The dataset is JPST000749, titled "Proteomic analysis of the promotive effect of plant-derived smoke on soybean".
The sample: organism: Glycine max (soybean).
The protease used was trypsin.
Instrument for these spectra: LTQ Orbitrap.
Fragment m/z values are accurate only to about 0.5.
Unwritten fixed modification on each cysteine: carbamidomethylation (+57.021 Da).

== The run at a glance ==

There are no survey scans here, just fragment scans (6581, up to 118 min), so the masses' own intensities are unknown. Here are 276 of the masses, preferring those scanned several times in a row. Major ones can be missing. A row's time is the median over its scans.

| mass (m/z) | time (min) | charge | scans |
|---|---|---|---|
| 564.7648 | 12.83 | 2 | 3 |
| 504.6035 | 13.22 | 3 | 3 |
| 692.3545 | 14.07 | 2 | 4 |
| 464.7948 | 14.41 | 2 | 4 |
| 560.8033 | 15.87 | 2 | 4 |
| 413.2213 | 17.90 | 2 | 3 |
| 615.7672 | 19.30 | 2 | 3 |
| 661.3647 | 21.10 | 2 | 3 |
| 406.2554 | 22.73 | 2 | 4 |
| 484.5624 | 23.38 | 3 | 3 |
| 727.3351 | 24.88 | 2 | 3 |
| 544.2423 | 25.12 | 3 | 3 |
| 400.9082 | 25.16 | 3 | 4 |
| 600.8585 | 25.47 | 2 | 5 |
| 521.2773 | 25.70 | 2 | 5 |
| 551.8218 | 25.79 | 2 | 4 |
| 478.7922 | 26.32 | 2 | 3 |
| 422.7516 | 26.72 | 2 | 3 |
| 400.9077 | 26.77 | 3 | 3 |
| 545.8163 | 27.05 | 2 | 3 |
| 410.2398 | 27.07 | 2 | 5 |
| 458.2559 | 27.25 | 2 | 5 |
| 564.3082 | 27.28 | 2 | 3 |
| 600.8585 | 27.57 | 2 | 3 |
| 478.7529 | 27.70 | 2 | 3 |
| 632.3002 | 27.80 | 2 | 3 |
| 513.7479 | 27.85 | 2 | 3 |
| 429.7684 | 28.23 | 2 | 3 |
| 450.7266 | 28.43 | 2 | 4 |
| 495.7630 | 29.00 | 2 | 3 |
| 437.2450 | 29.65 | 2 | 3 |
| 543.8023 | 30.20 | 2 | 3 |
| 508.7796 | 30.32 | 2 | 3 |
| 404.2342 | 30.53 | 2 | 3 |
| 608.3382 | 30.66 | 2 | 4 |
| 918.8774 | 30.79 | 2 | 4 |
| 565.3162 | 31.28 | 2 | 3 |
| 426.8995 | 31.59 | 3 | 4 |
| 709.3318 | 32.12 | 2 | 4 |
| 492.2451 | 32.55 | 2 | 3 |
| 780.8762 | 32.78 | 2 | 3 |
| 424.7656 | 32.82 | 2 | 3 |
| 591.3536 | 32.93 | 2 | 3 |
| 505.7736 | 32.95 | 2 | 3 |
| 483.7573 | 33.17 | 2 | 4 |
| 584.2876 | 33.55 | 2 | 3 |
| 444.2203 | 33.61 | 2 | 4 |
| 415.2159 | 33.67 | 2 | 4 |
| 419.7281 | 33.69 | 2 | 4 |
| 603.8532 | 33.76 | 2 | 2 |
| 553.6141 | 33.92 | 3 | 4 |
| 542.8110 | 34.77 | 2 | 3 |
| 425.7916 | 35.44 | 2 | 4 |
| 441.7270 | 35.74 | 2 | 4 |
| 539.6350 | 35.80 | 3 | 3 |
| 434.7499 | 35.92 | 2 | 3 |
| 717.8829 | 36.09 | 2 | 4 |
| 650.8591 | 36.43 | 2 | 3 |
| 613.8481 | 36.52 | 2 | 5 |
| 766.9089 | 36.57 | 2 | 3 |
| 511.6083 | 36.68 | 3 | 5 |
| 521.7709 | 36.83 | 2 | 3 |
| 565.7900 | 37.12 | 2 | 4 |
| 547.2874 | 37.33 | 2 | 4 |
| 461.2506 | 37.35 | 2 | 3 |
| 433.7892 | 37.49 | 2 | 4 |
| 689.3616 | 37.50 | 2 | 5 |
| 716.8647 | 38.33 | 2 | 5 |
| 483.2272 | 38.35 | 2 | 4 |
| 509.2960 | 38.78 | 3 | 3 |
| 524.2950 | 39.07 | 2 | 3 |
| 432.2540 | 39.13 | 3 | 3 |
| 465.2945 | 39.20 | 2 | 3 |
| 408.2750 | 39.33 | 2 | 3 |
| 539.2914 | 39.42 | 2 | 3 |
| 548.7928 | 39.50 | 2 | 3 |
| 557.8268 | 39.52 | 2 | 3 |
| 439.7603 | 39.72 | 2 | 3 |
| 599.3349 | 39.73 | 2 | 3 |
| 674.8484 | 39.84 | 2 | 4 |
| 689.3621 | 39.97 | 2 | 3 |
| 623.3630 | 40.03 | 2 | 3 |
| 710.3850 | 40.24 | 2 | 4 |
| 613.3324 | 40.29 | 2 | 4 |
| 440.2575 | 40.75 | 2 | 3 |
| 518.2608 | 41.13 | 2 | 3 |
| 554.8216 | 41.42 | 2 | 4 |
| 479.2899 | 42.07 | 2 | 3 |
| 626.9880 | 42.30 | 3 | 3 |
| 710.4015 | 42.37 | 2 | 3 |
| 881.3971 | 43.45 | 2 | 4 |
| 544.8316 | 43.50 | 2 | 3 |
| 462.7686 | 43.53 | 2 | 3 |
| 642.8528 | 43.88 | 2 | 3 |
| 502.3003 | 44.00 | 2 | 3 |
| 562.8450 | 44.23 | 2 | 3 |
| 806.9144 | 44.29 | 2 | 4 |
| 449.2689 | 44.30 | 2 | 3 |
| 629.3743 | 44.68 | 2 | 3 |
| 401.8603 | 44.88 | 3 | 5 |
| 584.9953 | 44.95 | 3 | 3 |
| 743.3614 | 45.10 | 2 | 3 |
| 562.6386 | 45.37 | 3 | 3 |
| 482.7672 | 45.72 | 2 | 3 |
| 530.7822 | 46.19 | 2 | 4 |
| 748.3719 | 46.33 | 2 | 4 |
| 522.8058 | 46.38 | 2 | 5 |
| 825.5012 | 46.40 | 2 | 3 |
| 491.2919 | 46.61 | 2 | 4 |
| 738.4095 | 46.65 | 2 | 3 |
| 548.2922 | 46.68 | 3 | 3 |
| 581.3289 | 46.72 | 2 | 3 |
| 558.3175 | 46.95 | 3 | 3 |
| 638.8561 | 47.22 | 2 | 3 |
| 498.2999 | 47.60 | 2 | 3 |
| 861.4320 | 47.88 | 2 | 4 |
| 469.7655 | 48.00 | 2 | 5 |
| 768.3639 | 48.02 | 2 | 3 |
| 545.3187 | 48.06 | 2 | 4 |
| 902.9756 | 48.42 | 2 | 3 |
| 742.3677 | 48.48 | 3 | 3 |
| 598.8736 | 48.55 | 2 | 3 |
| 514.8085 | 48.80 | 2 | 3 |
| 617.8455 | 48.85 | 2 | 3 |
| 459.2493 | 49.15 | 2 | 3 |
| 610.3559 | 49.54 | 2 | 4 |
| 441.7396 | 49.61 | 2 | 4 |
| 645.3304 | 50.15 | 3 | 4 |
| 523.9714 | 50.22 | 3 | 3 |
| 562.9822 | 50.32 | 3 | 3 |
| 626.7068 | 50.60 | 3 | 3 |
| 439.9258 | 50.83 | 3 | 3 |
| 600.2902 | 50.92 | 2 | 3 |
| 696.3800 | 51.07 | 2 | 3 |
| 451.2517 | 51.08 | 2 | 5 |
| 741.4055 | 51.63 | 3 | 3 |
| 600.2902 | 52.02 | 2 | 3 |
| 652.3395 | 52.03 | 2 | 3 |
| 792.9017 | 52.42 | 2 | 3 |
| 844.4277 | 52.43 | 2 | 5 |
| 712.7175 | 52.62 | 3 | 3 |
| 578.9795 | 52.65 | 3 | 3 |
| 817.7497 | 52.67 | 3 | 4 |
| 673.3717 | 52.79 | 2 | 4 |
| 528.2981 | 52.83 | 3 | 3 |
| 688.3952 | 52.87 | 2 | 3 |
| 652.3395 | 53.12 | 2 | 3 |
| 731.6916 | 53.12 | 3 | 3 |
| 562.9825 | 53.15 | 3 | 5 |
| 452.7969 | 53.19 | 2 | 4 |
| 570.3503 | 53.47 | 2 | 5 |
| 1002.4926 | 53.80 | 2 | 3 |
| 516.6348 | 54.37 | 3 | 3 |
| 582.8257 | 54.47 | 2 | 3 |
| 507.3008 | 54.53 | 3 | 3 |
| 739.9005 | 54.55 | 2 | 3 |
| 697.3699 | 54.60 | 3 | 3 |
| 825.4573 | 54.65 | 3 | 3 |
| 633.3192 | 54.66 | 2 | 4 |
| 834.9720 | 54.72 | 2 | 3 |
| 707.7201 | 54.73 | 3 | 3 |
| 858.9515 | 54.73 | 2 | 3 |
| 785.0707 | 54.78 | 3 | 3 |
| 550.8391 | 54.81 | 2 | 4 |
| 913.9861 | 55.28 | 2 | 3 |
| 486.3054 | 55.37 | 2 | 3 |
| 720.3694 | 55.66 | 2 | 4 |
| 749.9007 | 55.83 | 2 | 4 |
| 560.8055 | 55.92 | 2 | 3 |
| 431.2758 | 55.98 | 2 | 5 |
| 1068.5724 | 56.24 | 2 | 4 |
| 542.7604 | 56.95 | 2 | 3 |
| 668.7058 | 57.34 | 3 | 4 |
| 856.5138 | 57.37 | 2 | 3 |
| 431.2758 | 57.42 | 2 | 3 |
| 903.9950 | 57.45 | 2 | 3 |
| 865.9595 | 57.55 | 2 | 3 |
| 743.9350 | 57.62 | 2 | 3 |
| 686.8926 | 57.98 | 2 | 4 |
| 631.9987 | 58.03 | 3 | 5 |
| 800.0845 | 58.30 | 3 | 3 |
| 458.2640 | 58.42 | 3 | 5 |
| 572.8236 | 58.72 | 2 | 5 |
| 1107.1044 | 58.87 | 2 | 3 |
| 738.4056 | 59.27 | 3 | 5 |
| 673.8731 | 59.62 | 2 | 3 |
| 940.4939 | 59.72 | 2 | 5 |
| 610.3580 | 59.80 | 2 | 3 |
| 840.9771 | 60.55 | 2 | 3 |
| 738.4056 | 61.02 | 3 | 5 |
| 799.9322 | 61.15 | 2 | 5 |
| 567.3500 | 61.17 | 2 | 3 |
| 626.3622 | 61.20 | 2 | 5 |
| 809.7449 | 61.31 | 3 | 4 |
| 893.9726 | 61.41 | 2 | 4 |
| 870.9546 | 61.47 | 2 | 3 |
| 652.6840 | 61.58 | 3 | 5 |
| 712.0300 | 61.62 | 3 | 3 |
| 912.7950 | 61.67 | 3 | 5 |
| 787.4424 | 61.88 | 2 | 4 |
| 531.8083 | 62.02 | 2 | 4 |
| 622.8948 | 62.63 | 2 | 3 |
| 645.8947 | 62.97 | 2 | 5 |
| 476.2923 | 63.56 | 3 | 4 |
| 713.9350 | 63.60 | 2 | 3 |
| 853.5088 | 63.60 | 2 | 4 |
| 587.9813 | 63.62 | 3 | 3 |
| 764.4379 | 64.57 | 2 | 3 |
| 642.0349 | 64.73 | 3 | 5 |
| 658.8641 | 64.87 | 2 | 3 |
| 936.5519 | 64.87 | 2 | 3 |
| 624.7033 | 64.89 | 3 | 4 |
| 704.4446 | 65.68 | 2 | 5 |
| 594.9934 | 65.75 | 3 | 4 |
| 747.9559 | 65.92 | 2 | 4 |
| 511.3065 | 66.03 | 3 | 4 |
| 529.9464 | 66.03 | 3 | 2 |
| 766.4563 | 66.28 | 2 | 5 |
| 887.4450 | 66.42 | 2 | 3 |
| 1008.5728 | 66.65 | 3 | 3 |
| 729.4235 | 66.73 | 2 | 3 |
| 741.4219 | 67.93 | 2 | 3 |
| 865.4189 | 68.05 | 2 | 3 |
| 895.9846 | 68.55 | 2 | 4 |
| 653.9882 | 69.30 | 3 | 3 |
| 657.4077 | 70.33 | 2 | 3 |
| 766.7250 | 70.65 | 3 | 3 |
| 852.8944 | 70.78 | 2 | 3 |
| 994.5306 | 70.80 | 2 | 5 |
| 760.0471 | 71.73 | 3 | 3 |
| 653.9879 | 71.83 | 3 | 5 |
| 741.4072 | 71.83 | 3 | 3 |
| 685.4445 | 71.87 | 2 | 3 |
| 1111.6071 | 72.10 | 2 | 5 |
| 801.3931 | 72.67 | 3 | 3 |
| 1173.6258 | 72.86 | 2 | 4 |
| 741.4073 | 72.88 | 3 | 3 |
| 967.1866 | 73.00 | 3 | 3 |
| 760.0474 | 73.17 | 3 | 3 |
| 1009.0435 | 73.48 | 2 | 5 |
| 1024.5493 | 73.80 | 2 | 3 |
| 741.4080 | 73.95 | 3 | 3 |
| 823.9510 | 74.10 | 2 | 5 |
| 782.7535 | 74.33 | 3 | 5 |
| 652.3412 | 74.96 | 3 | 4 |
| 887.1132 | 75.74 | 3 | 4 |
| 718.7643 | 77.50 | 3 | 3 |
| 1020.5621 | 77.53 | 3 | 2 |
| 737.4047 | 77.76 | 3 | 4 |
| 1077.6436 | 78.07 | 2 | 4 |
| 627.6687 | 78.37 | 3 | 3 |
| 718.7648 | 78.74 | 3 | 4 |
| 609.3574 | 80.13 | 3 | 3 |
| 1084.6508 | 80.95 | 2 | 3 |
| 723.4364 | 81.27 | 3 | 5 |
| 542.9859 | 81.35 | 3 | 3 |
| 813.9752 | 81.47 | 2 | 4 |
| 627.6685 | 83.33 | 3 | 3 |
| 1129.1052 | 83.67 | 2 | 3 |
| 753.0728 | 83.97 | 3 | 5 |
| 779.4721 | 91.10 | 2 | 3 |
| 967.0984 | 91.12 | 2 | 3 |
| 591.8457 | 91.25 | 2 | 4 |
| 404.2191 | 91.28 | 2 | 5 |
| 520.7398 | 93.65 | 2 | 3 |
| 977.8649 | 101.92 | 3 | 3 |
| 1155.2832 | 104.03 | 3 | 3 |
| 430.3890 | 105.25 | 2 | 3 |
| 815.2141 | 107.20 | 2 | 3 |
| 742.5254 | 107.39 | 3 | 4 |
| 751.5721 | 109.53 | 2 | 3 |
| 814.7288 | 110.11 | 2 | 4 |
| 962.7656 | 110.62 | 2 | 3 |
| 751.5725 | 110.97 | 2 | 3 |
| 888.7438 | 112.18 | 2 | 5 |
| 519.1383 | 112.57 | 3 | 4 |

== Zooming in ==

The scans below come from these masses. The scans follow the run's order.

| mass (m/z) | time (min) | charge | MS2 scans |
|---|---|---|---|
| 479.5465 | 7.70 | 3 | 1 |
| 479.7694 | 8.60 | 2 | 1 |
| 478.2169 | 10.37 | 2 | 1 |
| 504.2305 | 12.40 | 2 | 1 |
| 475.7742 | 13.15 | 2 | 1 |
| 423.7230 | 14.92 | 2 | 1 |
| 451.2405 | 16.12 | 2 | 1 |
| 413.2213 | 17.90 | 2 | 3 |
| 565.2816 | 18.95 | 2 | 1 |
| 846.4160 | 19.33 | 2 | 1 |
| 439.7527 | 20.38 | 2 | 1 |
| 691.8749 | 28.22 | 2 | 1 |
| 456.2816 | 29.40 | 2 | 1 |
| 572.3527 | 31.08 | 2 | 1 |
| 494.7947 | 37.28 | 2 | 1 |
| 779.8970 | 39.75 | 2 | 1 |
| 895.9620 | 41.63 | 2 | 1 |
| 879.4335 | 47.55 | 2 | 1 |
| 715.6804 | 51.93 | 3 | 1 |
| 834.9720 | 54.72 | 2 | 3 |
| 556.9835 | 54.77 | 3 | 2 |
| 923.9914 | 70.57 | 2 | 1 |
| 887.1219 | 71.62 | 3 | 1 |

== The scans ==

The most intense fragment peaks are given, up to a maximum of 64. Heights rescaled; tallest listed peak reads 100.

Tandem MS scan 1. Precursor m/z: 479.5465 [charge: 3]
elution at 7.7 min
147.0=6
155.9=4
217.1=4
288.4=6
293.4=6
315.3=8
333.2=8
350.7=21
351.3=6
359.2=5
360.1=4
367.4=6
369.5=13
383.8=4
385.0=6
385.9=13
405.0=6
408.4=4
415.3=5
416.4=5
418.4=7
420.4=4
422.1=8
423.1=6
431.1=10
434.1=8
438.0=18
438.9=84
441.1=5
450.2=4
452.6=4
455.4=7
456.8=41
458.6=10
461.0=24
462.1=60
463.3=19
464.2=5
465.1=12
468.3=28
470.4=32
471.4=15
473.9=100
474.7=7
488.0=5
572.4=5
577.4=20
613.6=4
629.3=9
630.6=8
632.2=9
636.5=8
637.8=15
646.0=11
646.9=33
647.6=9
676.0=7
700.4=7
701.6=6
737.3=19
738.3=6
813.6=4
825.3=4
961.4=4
Peak assignments: y1 = 147.0, b7^2 = 315.3, b8^2 = 350.7, y6^2 = 369.5, y7^2 = 405.0, b9-18^2 or b9-17^2 = 422.1, b9^2 = 431.1, y8^2 = 462.1, parent-18^3 = 473.9, y5 = 577.4, b7 = 629.3, b13^2 = 646.0, y12^2 = 646.9, b8 = 700.4, y6 = 737.3, y6 iso1 = 738.3
Proposed peptide: SGGKPSDACCNGVK
Estimated confidence: 75%

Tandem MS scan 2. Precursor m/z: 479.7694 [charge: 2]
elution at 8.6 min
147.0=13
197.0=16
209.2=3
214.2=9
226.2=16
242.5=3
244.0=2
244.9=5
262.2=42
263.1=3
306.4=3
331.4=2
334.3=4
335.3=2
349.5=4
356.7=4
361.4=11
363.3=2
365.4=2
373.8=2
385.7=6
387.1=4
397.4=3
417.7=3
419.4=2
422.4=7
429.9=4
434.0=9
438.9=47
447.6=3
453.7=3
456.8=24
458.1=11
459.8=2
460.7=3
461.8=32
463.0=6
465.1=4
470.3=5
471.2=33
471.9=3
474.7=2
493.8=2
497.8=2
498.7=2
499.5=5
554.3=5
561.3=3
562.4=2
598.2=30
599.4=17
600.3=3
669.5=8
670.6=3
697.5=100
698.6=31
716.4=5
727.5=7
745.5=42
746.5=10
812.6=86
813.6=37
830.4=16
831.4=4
Peak assignments: y1 = 147.0, b2-17 = 197.0, b2 = 214.2, y2 = 262.2, y3 = 361.4, parent-18^2 = 471.2, y5 = 561.3, b6 = 598.2, a7 = 669.5, b7 = 697.5, b7 iso1 = 698.6, y7-18 = 727.5, y7 = 745.5, y7 iso1 = 746.5, b8 = 812.6, b8 iso1 = 813.6
Proposed peptide: GRPSTVVDK
Estimated confidence: 99%

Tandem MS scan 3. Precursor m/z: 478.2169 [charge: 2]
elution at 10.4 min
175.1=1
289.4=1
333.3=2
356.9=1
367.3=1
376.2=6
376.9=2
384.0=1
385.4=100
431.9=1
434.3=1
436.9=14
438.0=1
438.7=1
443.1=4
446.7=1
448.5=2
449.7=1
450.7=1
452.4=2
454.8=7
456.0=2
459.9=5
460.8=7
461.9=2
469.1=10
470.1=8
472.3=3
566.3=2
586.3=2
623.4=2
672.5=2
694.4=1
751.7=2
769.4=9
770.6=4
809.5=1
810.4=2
Peak assignments: y6-18^2 = 376.2, y6^2 = 385.4, y7^2 = 443.1, parent-18^2 = 469.1, y6 = 769.4
Proposed peptide: ADPSHWDK
Estimated confidence: 98%

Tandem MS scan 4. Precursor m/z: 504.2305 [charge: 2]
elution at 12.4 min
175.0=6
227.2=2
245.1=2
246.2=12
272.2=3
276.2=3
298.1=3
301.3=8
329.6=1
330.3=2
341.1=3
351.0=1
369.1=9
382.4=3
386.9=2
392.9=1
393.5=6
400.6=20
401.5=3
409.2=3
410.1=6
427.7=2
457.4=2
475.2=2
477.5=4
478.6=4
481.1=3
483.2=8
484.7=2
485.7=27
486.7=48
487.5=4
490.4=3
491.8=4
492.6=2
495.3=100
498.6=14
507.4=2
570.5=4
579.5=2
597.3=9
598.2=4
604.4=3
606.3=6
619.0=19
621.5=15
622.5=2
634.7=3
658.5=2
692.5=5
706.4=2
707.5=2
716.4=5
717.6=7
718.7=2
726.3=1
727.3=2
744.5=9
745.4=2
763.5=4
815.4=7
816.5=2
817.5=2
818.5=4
Peak assignments: b2-18 = 227.2, y2 = 246.2, b4-18 = 369.1, y3 = 393.5, y4-17 = 490.4, parent-18^2 = 495.3, b6-18 = 597.3, y5-17 = 604.4, y5 = 621.5, y5 iso1 = 622.5, y6 = 692.5, b7-18 = 744.5, y7 = 763.5, b8-18 = 815.4
Proposed peptide: EDAANNFAR
Estimated confidence: 98%

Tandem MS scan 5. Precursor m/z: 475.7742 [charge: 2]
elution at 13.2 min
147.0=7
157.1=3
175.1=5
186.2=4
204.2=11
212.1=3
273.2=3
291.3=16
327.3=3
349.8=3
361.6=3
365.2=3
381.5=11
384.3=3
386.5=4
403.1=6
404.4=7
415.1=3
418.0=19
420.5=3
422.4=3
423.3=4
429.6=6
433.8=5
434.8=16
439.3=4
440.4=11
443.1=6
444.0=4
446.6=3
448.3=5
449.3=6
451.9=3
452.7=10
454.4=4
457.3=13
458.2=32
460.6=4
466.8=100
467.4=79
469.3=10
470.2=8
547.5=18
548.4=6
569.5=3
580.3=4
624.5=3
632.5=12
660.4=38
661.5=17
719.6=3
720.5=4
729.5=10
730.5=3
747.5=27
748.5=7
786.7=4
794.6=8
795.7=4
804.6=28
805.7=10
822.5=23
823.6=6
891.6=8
Peak assignments: y2-18 = 186.2, y2 = 204.2, y3-18 = 273.2, y3 = 291.3, b3 = 327.3, b4 = 384.3, y4 = 404.4, parent-18^2 = 466.8, b5 = 547.5, b5 iso1 = 548.4, y6 = 624.5, a6 = 632.5, b6 = 660.4, b6 iso1 = 661.5, a7 = 719.6, b7-18 = 729.5, b7 = 747.5, b7 iso1 = 748.5, y8 = 794.6, y8 iso1 = 795.7, b8 = 804.6, b8 iso1 = 805.7
Proposed peptide: RAVGYLSGK
Estimated confidence: 99%

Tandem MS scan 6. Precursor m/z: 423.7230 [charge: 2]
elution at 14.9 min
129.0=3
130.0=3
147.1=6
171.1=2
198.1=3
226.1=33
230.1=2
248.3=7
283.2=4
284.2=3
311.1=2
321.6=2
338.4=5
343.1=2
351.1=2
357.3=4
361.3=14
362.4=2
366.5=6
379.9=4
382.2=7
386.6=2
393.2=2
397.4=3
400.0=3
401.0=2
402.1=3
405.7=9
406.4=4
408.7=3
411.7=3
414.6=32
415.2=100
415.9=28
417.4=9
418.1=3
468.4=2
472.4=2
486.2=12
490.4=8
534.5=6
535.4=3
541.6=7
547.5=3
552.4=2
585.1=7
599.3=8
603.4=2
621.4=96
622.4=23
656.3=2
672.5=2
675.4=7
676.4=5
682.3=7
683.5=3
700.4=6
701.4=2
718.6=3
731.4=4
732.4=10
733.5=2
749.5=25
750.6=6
Peak assignments: y1 = 147.1, a2 = 198.1, b2 = 226.1, y2 = 248.3, b3 = 357.3, y3 = 361.3, y3 iso1 = 362.4, parent-18^2 = 414.6, y4-18 = 472.4, b4 = 486.2, y4 = 490.4, b5 = 599.3, y5-18 = 603.4, y5 = 621.4, y5 iso1 = 622.4, b6 = 700.4, b6 iso1 = 701.4, y6-18 = 731.4, y6-17 = 732.4, y6-17 iso1 = 733.5, y6 = 749.5, y6 iso1 = 750.6
Proposed peptide: PQMEITK
Estimated confidence: 99%

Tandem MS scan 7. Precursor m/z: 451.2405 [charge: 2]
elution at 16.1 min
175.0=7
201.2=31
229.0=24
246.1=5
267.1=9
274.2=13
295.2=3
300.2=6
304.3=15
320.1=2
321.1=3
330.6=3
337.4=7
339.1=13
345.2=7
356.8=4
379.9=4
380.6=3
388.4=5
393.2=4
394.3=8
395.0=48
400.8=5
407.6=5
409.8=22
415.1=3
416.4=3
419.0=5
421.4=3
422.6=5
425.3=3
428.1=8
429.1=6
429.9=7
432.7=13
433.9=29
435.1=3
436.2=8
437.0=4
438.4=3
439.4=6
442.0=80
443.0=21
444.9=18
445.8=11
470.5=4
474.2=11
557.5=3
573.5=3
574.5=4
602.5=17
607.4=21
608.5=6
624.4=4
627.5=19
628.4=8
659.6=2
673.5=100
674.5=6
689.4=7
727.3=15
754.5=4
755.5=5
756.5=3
Peak assignments: y1 = 175.0, a2 = 201.2, b2 = 229.0, y2 = 274.2, b3 = 300.2, y3 = 345.2, b4 = 428.1, parent-18^2 = 442.0, y4 = 474.2, y5 = 602.5, y6 = 673.5, y6 iso1 = 674.5, b7 = 727.3
Proposed peptide: DIAQEAVR
Estimated confidence: 99%

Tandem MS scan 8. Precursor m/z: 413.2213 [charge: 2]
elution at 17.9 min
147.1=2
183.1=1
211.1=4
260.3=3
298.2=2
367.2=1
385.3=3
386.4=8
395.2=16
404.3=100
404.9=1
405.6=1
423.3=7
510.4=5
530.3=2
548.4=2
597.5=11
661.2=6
Peak assignments: b2-18 = 211.1, y2 = 260.3, b3-18 = 298.2, b4-18 = 385.3, parent-18^2 = 404.3, y3 = 423.3, y4 = 510.4, b5-18 = 548.4, y5 = 597.5, b6-18 = 661.2
Proposed peptide: EVSSYLK
Estimated confidence: 95%

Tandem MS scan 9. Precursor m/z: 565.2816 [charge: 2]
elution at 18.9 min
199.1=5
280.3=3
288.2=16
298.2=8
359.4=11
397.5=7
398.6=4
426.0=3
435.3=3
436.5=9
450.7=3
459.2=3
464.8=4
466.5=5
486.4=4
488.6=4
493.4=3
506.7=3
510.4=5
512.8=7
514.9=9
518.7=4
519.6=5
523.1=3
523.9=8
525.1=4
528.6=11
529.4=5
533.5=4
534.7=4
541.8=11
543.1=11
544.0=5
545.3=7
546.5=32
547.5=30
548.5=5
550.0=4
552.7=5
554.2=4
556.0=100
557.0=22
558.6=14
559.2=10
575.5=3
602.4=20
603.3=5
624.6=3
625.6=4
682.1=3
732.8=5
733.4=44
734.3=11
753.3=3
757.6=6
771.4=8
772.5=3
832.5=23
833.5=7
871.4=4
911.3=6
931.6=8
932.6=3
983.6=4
Peak assignments: b3-18 = 280.3, b3 = 298.2, y3 = 359.4, b5-18 = 510.4, y10^2 = 514.9, y5 = 545.3, parent-18^2 = 556.0, y6 = 602.4, y6 iso1 = 603.3, y7 = 733.4, y7 iso1 = 734.3, b8 = 771.4, b8 iso1 = 772.5, y8 = 832.5, y8 iso1 = 833.5, y9 = 931.6, y9 iso1 = 932.6, b10 = 983.6
Proposed peptide: TPVVMGGEPDK
Estimated confidence: 99%

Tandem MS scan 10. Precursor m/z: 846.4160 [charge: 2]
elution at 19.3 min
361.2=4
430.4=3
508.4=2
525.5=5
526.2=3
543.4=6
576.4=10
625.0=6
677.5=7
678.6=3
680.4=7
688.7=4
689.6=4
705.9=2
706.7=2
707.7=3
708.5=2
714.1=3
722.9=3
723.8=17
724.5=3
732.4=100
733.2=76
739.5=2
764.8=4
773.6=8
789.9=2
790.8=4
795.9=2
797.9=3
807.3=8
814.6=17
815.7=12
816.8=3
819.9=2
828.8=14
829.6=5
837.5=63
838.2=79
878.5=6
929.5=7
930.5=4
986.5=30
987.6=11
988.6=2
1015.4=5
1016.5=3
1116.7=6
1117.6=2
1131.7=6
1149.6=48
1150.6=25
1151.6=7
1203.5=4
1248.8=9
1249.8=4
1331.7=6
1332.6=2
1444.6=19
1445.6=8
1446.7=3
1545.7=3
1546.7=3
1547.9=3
Peak assignments: y3 = 361.2, b5-18 = 525.5, b5 = 543.4, y5 = 576.4, y11^2 = 625.0, y6 = 677.5, y6 iso1 = 678.6, y13-18^2 = 723.8, y13^2 = 732.4, y7 = 814.6, parent-18^2 = 837.5, b8 = 878.5, y8 = 929.5, y8 iso1 = 930.5, y9 = 986.5, y9 iso1 = 987.6, b9 = 1015.4, b9 iso1 = 1016.5, b10 = 1116.7, b10 iso1 = 1117.6, y10-18 = 1131.7, y10 = 1149.6, y10 iso1 = 1150.6, b11 = 1203.5, y11 = 1248.8, y11 iso1 = 1249.8, b12 = 1331.7, b12 iso1 = 1332.6, b13 = 1444.6, b13 iso1 = 1445.6, b14 = 1545.7, b14 iso1 = 1546.7
Proposed peptide: LDSQVYGDHTSQITK
Estimated confidence: 99%

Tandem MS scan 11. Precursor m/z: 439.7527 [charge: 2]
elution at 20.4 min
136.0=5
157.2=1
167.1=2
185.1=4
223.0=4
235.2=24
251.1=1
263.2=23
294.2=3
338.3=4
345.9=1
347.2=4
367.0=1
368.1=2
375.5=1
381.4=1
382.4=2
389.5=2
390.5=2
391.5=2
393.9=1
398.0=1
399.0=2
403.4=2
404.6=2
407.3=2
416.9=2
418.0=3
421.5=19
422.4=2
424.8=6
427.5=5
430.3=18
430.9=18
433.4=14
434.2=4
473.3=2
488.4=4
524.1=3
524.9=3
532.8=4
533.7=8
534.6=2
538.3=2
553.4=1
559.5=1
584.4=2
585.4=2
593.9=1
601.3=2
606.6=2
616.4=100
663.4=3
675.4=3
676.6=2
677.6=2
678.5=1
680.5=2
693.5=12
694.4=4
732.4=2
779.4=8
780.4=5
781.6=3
Peak assignments: Y immonium = 136.0, a2 = 235.2, b2 = 263.2, parent-18^2 = 430.9, y4 = 488.4, b6-18 = 585.4, y6 = 616.4, b7 = 732.4, y7 = 779.4, y7 iso1 = 780.4
Proposed peptide: VYGAVLEK
Estimated confidence: 99%

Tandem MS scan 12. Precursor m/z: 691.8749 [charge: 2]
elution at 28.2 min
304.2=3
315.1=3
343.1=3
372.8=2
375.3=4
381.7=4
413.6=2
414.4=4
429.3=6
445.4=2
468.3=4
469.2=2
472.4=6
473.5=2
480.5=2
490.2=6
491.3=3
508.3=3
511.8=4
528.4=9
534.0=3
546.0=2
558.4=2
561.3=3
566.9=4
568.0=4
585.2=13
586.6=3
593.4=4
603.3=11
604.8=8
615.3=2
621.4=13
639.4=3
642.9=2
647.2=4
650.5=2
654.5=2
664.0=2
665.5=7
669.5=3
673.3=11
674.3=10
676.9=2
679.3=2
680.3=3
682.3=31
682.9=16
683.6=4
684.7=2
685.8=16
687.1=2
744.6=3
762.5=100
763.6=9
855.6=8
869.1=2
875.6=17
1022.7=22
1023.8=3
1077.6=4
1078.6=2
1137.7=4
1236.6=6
Peak assignments: b5 = 508.3, y6 = 528.4, a6 = 593.4, b6-18 = 603.3, b6 = 621.4, y7 = 665.5, parent-18^2 = 682.9, y8 = 762.5, y8 iso1 = 763.6, b8 = 855.6, y9 = 875.6, y10 = 1022.7, y10 iso1 = 1023.8, b12 = 1137.7, b13 = 1236.6
Proposed peptide: SSSVFIPHGPGAVK
Estimated confidence: 99%

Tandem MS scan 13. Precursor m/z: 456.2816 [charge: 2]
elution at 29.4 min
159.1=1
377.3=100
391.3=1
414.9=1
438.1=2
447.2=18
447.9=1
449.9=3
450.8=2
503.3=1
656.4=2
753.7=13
Peak assignments: b2 = 159.1, y7^2 = 377.3, parent-18^2 = 447.2, y7 = 753.7
Proposed peptide: SAPPVSLIK
Estimated confidence: 75%

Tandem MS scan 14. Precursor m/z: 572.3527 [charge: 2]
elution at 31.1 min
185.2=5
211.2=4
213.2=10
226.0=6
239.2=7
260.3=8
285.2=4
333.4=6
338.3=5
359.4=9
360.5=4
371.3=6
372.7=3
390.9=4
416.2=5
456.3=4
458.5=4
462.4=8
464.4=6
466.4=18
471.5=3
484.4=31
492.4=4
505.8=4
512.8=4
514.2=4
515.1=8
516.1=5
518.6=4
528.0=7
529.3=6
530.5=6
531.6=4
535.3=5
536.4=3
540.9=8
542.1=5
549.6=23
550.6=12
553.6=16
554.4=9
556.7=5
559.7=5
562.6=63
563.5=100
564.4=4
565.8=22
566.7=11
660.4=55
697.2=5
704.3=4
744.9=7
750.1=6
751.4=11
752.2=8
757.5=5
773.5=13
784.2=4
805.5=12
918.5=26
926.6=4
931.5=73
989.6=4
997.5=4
Peak assignments: a2 = 185.2, b2 = 213.2, b4 = 371.3, y4 = 462.4, b5-18 or y9^2 = 466.4, b5 = 484.4, y6 = 660.4, y7 = 773.5, y9 = 931.5
Proposed peptide: IVGTIPTTITK
Estimated confidence: 99%

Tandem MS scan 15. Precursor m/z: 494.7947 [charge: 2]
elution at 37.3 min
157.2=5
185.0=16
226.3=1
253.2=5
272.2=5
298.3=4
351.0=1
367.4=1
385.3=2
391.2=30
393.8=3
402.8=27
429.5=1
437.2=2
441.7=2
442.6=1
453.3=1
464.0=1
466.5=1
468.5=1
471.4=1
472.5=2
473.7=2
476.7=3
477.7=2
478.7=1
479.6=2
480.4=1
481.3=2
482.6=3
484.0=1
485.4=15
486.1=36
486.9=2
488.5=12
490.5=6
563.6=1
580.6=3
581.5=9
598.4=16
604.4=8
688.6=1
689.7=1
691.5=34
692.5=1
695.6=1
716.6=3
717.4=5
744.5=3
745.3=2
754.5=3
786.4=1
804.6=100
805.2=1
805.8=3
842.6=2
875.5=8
Peak assignments: a2 = 157.2, b2 = 185.0, b3 = 298.3, y3 = 391.2, y7^2 = 402.8, parent-18^2 = 486.1, y4 = 490.5, b6-18 = 580.6, b6-17 = 581.5, b6 = 598.4, y5 = 604.4, y6 = 691.5, y6 iso1 = 692.5, y7 = 804.6, b8 = 842.6, y8 = 875.5
Proposed peptide: LALSNVPFK
Estimated confidence: 99%

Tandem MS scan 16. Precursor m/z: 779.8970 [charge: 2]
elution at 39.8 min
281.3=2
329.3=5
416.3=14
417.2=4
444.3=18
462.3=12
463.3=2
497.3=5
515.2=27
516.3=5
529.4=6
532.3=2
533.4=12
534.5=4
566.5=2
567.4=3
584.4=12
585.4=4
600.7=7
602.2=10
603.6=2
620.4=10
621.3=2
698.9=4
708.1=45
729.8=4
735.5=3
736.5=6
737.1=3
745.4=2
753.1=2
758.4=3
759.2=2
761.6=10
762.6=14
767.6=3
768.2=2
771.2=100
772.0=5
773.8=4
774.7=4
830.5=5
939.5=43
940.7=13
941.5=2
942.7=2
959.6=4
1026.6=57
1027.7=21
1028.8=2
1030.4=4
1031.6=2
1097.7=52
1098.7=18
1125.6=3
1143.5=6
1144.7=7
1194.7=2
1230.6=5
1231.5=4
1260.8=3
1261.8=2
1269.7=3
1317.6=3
Peak assignments: b4-18 = 281.3, y3 = 329.3, y4 = 416.3, y4 iso1 = 417.2, b5-18 = 444.3, b5 = 462.3, b5 iso1 = 463.3, b6-18 = 515.2, y5 = 529.4, b6 = 533.4, b6 iso1 = 534.5, b7-18 = 602.2, b7 = 620.4, b7 iso1 = 621.3, y14^2 = 708.1, y15^2 = 736.5, parent-18^2 = 771.2, b9 = 830.5, y9 = 939.5, y9 iso1 = 940.7, b10 = 959.6, y10 = 1026.6, y10 iso1 = 1027.7, b11 = 1030.4, b11 iso1 = 1031.6, y11 = 1097.7, y11 iso1 = 1098.7, b12-18 = 1125.6, b12 = 1143.5, b13 = 1230.6, b13 iso1 = 1231.5, y12 = 1260.8, y12 iso1 = 1261.8, b14-18 = 1269.7
Proposed peptide: SGPGYASPLEAISGPR
Estimated confidence: 99%

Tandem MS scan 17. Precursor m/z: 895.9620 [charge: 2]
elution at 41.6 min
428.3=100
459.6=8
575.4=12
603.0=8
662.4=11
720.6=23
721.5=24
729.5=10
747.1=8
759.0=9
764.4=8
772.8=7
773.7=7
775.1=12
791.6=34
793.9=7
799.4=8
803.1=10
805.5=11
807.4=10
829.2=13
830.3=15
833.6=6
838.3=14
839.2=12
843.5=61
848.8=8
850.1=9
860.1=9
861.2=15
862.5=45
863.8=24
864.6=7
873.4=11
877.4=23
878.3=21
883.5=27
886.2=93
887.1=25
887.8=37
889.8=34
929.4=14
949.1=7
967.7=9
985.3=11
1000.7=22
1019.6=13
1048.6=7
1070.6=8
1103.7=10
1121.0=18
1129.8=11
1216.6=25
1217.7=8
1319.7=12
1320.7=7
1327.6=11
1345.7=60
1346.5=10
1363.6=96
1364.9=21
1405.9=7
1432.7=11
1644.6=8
Peak assignments: y4 = 428.3, y5 = 575.4, y12^2 = 603.0, y6 = 662.4, y7 = 791.6, y16-18^2 = 793.9, y16^2 = 803.1, y8 = 862.5, parent-17^2 = 887.8, b10 = 929.4, b11 = 1000.7, y11 = 1103.7, b13 = 1216.6, b13 iso1 = 1217.7, y13 = 1319.7, y13 iso1 = 1320.7, b14-18 = 1345.7, b14 = 1363.6, y14 = 1432.7, b17 = 1644.6
Proposed peptide: VSTAIDTGALAESFPPSK
Estimated confidence: 99%

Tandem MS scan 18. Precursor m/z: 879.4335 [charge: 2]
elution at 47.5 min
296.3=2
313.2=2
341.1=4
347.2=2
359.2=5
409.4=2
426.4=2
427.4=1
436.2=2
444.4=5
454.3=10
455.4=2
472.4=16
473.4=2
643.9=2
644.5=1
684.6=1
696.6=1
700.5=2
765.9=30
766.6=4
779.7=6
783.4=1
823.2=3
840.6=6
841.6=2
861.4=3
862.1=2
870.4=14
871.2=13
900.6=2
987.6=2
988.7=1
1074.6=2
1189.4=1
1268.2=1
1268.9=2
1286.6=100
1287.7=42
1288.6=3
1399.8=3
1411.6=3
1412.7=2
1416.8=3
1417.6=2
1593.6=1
Peak assignments: b4-18 = 341.1, y3 = 347.2, b4 = 359.2, b5-18 = 454.3, b5-18 iso1 = 455.4, b5 = 472.4, b5 iso1 = 473.4, y12^2 = 643.9, y15^2 = 779.7, y7 = 783.4, y16^2 = 823.2, y8 = 840.6, y8 iso1 = 841.6, parent-18^2 = 870.4, b9-18 = 900.6, y9 = 987.6, y9 iso1 = 988.7, y10 = 1074.6, y12 = 1286.6, y12 iso1 = 1287.7, y13 = 1399.8, b14 = 1411.6, b14 iso1 = 1412.7
Proposed peptide: ISGTIPDSFGSFSDSLK
Estimated confidence: 99%

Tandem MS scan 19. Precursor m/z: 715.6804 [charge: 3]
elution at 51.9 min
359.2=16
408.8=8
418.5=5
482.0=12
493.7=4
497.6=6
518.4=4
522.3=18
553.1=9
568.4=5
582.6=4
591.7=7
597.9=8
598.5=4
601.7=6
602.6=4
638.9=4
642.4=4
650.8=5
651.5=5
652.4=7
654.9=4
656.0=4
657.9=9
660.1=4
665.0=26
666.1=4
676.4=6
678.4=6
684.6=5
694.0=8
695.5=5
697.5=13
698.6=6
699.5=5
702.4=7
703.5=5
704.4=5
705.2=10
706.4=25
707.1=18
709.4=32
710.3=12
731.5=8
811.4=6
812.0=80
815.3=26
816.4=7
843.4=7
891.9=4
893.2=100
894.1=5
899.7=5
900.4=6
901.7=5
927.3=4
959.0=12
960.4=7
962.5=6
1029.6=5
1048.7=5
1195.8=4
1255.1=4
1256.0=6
Peak assignments: b3 = 359.2, y9^2 = 482.0, y5 = 518.4, b4 = 522.3, y18^3 = 657.9, b12^2 = 665.0, parent-18^3 = 709.4, y8 = 815.3, y8 iso1 = 816.4, y17^2 = 893.2, y9 = 962.5
Proposed peptide: DGWYPPGHGDVFPSLLNSGK with an M+2 precursor
Estimated confidence: 30%

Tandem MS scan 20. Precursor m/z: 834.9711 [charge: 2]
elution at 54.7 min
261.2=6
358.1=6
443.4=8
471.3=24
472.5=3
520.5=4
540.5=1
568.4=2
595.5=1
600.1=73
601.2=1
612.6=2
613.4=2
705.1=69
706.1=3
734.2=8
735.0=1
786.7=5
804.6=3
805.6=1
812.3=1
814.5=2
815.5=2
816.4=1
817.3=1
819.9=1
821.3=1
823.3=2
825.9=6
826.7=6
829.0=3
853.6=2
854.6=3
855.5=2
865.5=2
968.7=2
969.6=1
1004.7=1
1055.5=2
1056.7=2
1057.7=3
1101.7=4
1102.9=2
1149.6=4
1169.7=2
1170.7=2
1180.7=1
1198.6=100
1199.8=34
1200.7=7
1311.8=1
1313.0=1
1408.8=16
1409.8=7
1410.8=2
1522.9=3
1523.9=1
Peak assignments: b2 = 261.2, b3 = 358.1, a4 = 443.4, b4 = 471.3, b4 iso1 = 472.5, y4 = 520.5, b5 = 568.4, y11^2 = 600.1, y13^2 = 705.1, y14^2 = 786.7, y7 = 804.6, y7 iso1 = 805.6, b8 = 865.5, y10 = 1101.7, y10 iso1 = 1102.9, b11 = 1149.6, y11 = 1198.6, y11 iso1 = 1199.8, y13 = 1408.8, b14 = 1522.9, b14 iso1 = 1523.9
Proposed peptide: PYPIPPSIGNLPYLK
Estimated confidence: 99%

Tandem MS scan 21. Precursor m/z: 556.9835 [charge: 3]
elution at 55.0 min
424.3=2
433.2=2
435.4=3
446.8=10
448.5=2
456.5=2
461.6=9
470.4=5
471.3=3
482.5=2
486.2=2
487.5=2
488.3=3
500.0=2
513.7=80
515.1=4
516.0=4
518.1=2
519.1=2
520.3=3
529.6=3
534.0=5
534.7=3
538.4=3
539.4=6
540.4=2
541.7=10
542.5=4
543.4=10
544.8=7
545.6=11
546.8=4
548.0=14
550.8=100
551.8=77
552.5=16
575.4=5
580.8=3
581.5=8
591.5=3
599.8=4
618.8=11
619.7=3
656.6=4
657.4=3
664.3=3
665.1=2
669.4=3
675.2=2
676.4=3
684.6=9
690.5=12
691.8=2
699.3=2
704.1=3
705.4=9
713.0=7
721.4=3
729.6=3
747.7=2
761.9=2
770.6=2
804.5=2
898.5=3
Peak assignments: b9^2 = 461.6, y4 = 520.3, b13^2 or y13^2 = 705.4, y7 = 804.5
Proposed peptide: PYPIPPSIGNLPYLK
Estimated confidence: 99%

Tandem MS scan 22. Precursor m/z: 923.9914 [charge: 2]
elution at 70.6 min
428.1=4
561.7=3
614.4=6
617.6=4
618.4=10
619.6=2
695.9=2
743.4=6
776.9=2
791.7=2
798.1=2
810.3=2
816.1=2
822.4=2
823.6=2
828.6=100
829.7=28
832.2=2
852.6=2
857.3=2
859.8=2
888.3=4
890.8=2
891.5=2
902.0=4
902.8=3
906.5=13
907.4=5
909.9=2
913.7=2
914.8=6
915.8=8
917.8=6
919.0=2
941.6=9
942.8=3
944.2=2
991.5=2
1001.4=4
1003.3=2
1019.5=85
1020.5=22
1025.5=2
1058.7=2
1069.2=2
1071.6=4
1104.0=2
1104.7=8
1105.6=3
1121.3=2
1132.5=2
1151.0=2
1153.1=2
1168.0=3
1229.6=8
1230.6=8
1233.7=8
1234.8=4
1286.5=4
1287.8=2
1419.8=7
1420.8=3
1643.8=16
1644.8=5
Peak assignments: b4 = 428.1, b5 = 614.4, y11^2 = 617.6, y6 = 618.4, y6 iso1 = 619.6, b6 = 743.4, y8 = 828.6, y8 iso1 = 829.7, b7-18 = 888.3, b7 = 906.5, b7 iso1 = 907.4, y9 = 941.6, b8-18 = 1001.4, b8 = 1019.5, b8 iso1 = 1020.5, y10 = 1104.7, y10 iso1 = 1105.6, b10 = 1229.6, y11 = 1233.7, y11 iso1 = 1234.8, y12 = 1419.8, y12 iso1 = 1420.8, b14 = 1643.8, b14 iso1 = 1644.8
Proposed peptide: DIQAWEYIPLGPFLGK
Estimated confidence: 99%

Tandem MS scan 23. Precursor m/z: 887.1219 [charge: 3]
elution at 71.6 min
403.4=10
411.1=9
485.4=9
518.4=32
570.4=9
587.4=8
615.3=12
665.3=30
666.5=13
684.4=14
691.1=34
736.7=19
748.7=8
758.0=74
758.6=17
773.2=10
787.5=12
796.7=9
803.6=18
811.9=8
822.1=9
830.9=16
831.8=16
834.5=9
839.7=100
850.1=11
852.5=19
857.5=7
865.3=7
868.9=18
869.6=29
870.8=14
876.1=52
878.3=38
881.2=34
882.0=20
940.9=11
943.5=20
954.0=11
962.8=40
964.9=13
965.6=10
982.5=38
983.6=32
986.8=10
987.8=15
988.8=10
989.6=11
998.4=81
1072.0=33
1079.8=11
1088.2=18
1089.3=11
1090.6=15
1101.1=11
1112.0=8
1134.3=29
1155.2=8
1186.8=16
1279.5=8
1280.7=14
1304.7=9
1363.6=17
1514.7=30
Peak assignments: y3 = 403.4, b5 = 485.4, y4 = 518.4, y5 = 665.3, y5 iso1 = 666.5, y12^2 = 691.1, y6 = 736.7, y15^2 = 839.7, b8-17 = 852.5, b8 = 869.6, b8 iso1 = 870.8, parent-18^3 = 881.2, b18^2 = 962.8, b9-17 = 965.6, b9 = 982.5, b19^2 = 998.4, b20^2 = 1072.0, b10 = 1079.8, y19^2 = 1088.2
Proposed peptide: LSGNLPTWLPSLPDLYGVAFDNNR
Estimated confidence: 90%

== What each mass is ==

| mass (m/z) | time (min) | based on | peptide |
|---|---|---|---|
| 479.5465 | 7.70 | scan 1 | SGGKPSDACCNGVK (uncertain) |
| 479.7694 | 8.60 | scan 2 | GRPSTVVDK |
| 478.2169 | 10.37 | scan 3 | ADPSHWDK |
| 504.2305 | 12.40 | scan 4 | EDAANNFAR |
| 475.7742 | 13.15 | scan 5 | RAVGYLSGK |
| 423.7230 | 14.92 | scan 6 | PQMEITK |
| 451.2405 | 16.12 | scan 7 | DIAQEAVR |
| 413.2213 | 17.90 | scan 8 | EVSSYLK |
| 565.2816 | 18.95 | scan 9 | TPVVMGGEPDK |
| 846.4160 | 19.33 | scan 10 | LDSQVYGDHTSQITK |
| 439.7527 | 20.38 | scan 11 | VYGAVLEK |
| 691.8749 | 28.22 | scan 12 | SSSVFIPHGPGAVK |
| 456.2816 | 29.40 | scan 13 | SAPPVSLIK (uncertain) |
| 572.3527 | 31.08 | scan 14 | IVGTIPTTITK |
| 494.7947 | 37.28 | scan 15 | LALSNVPFK |
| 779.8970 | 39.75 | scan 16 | SGPGYASPLEAISGPR |
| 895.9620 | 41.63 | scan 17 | VSTAIDTGALAESFPPSK |
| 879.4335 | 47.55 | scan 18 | ISGTIPDSFGSFSDSLK |
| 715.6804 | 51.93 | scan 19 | DGWYPPGHGDVFPSLLNSGK with an M+2 precursor (only a guess) |
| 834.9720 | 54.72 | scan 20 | PYPIPPSIGNLPYLK |
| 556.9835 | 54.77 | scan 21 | PYPIPPSIGNLPYLK |
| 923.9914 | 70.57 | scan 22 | DIQAWEYIPLGPFLGK |
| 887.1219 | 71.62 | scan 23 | LSGNLPTWLPSLPDLYGVAFDNNR |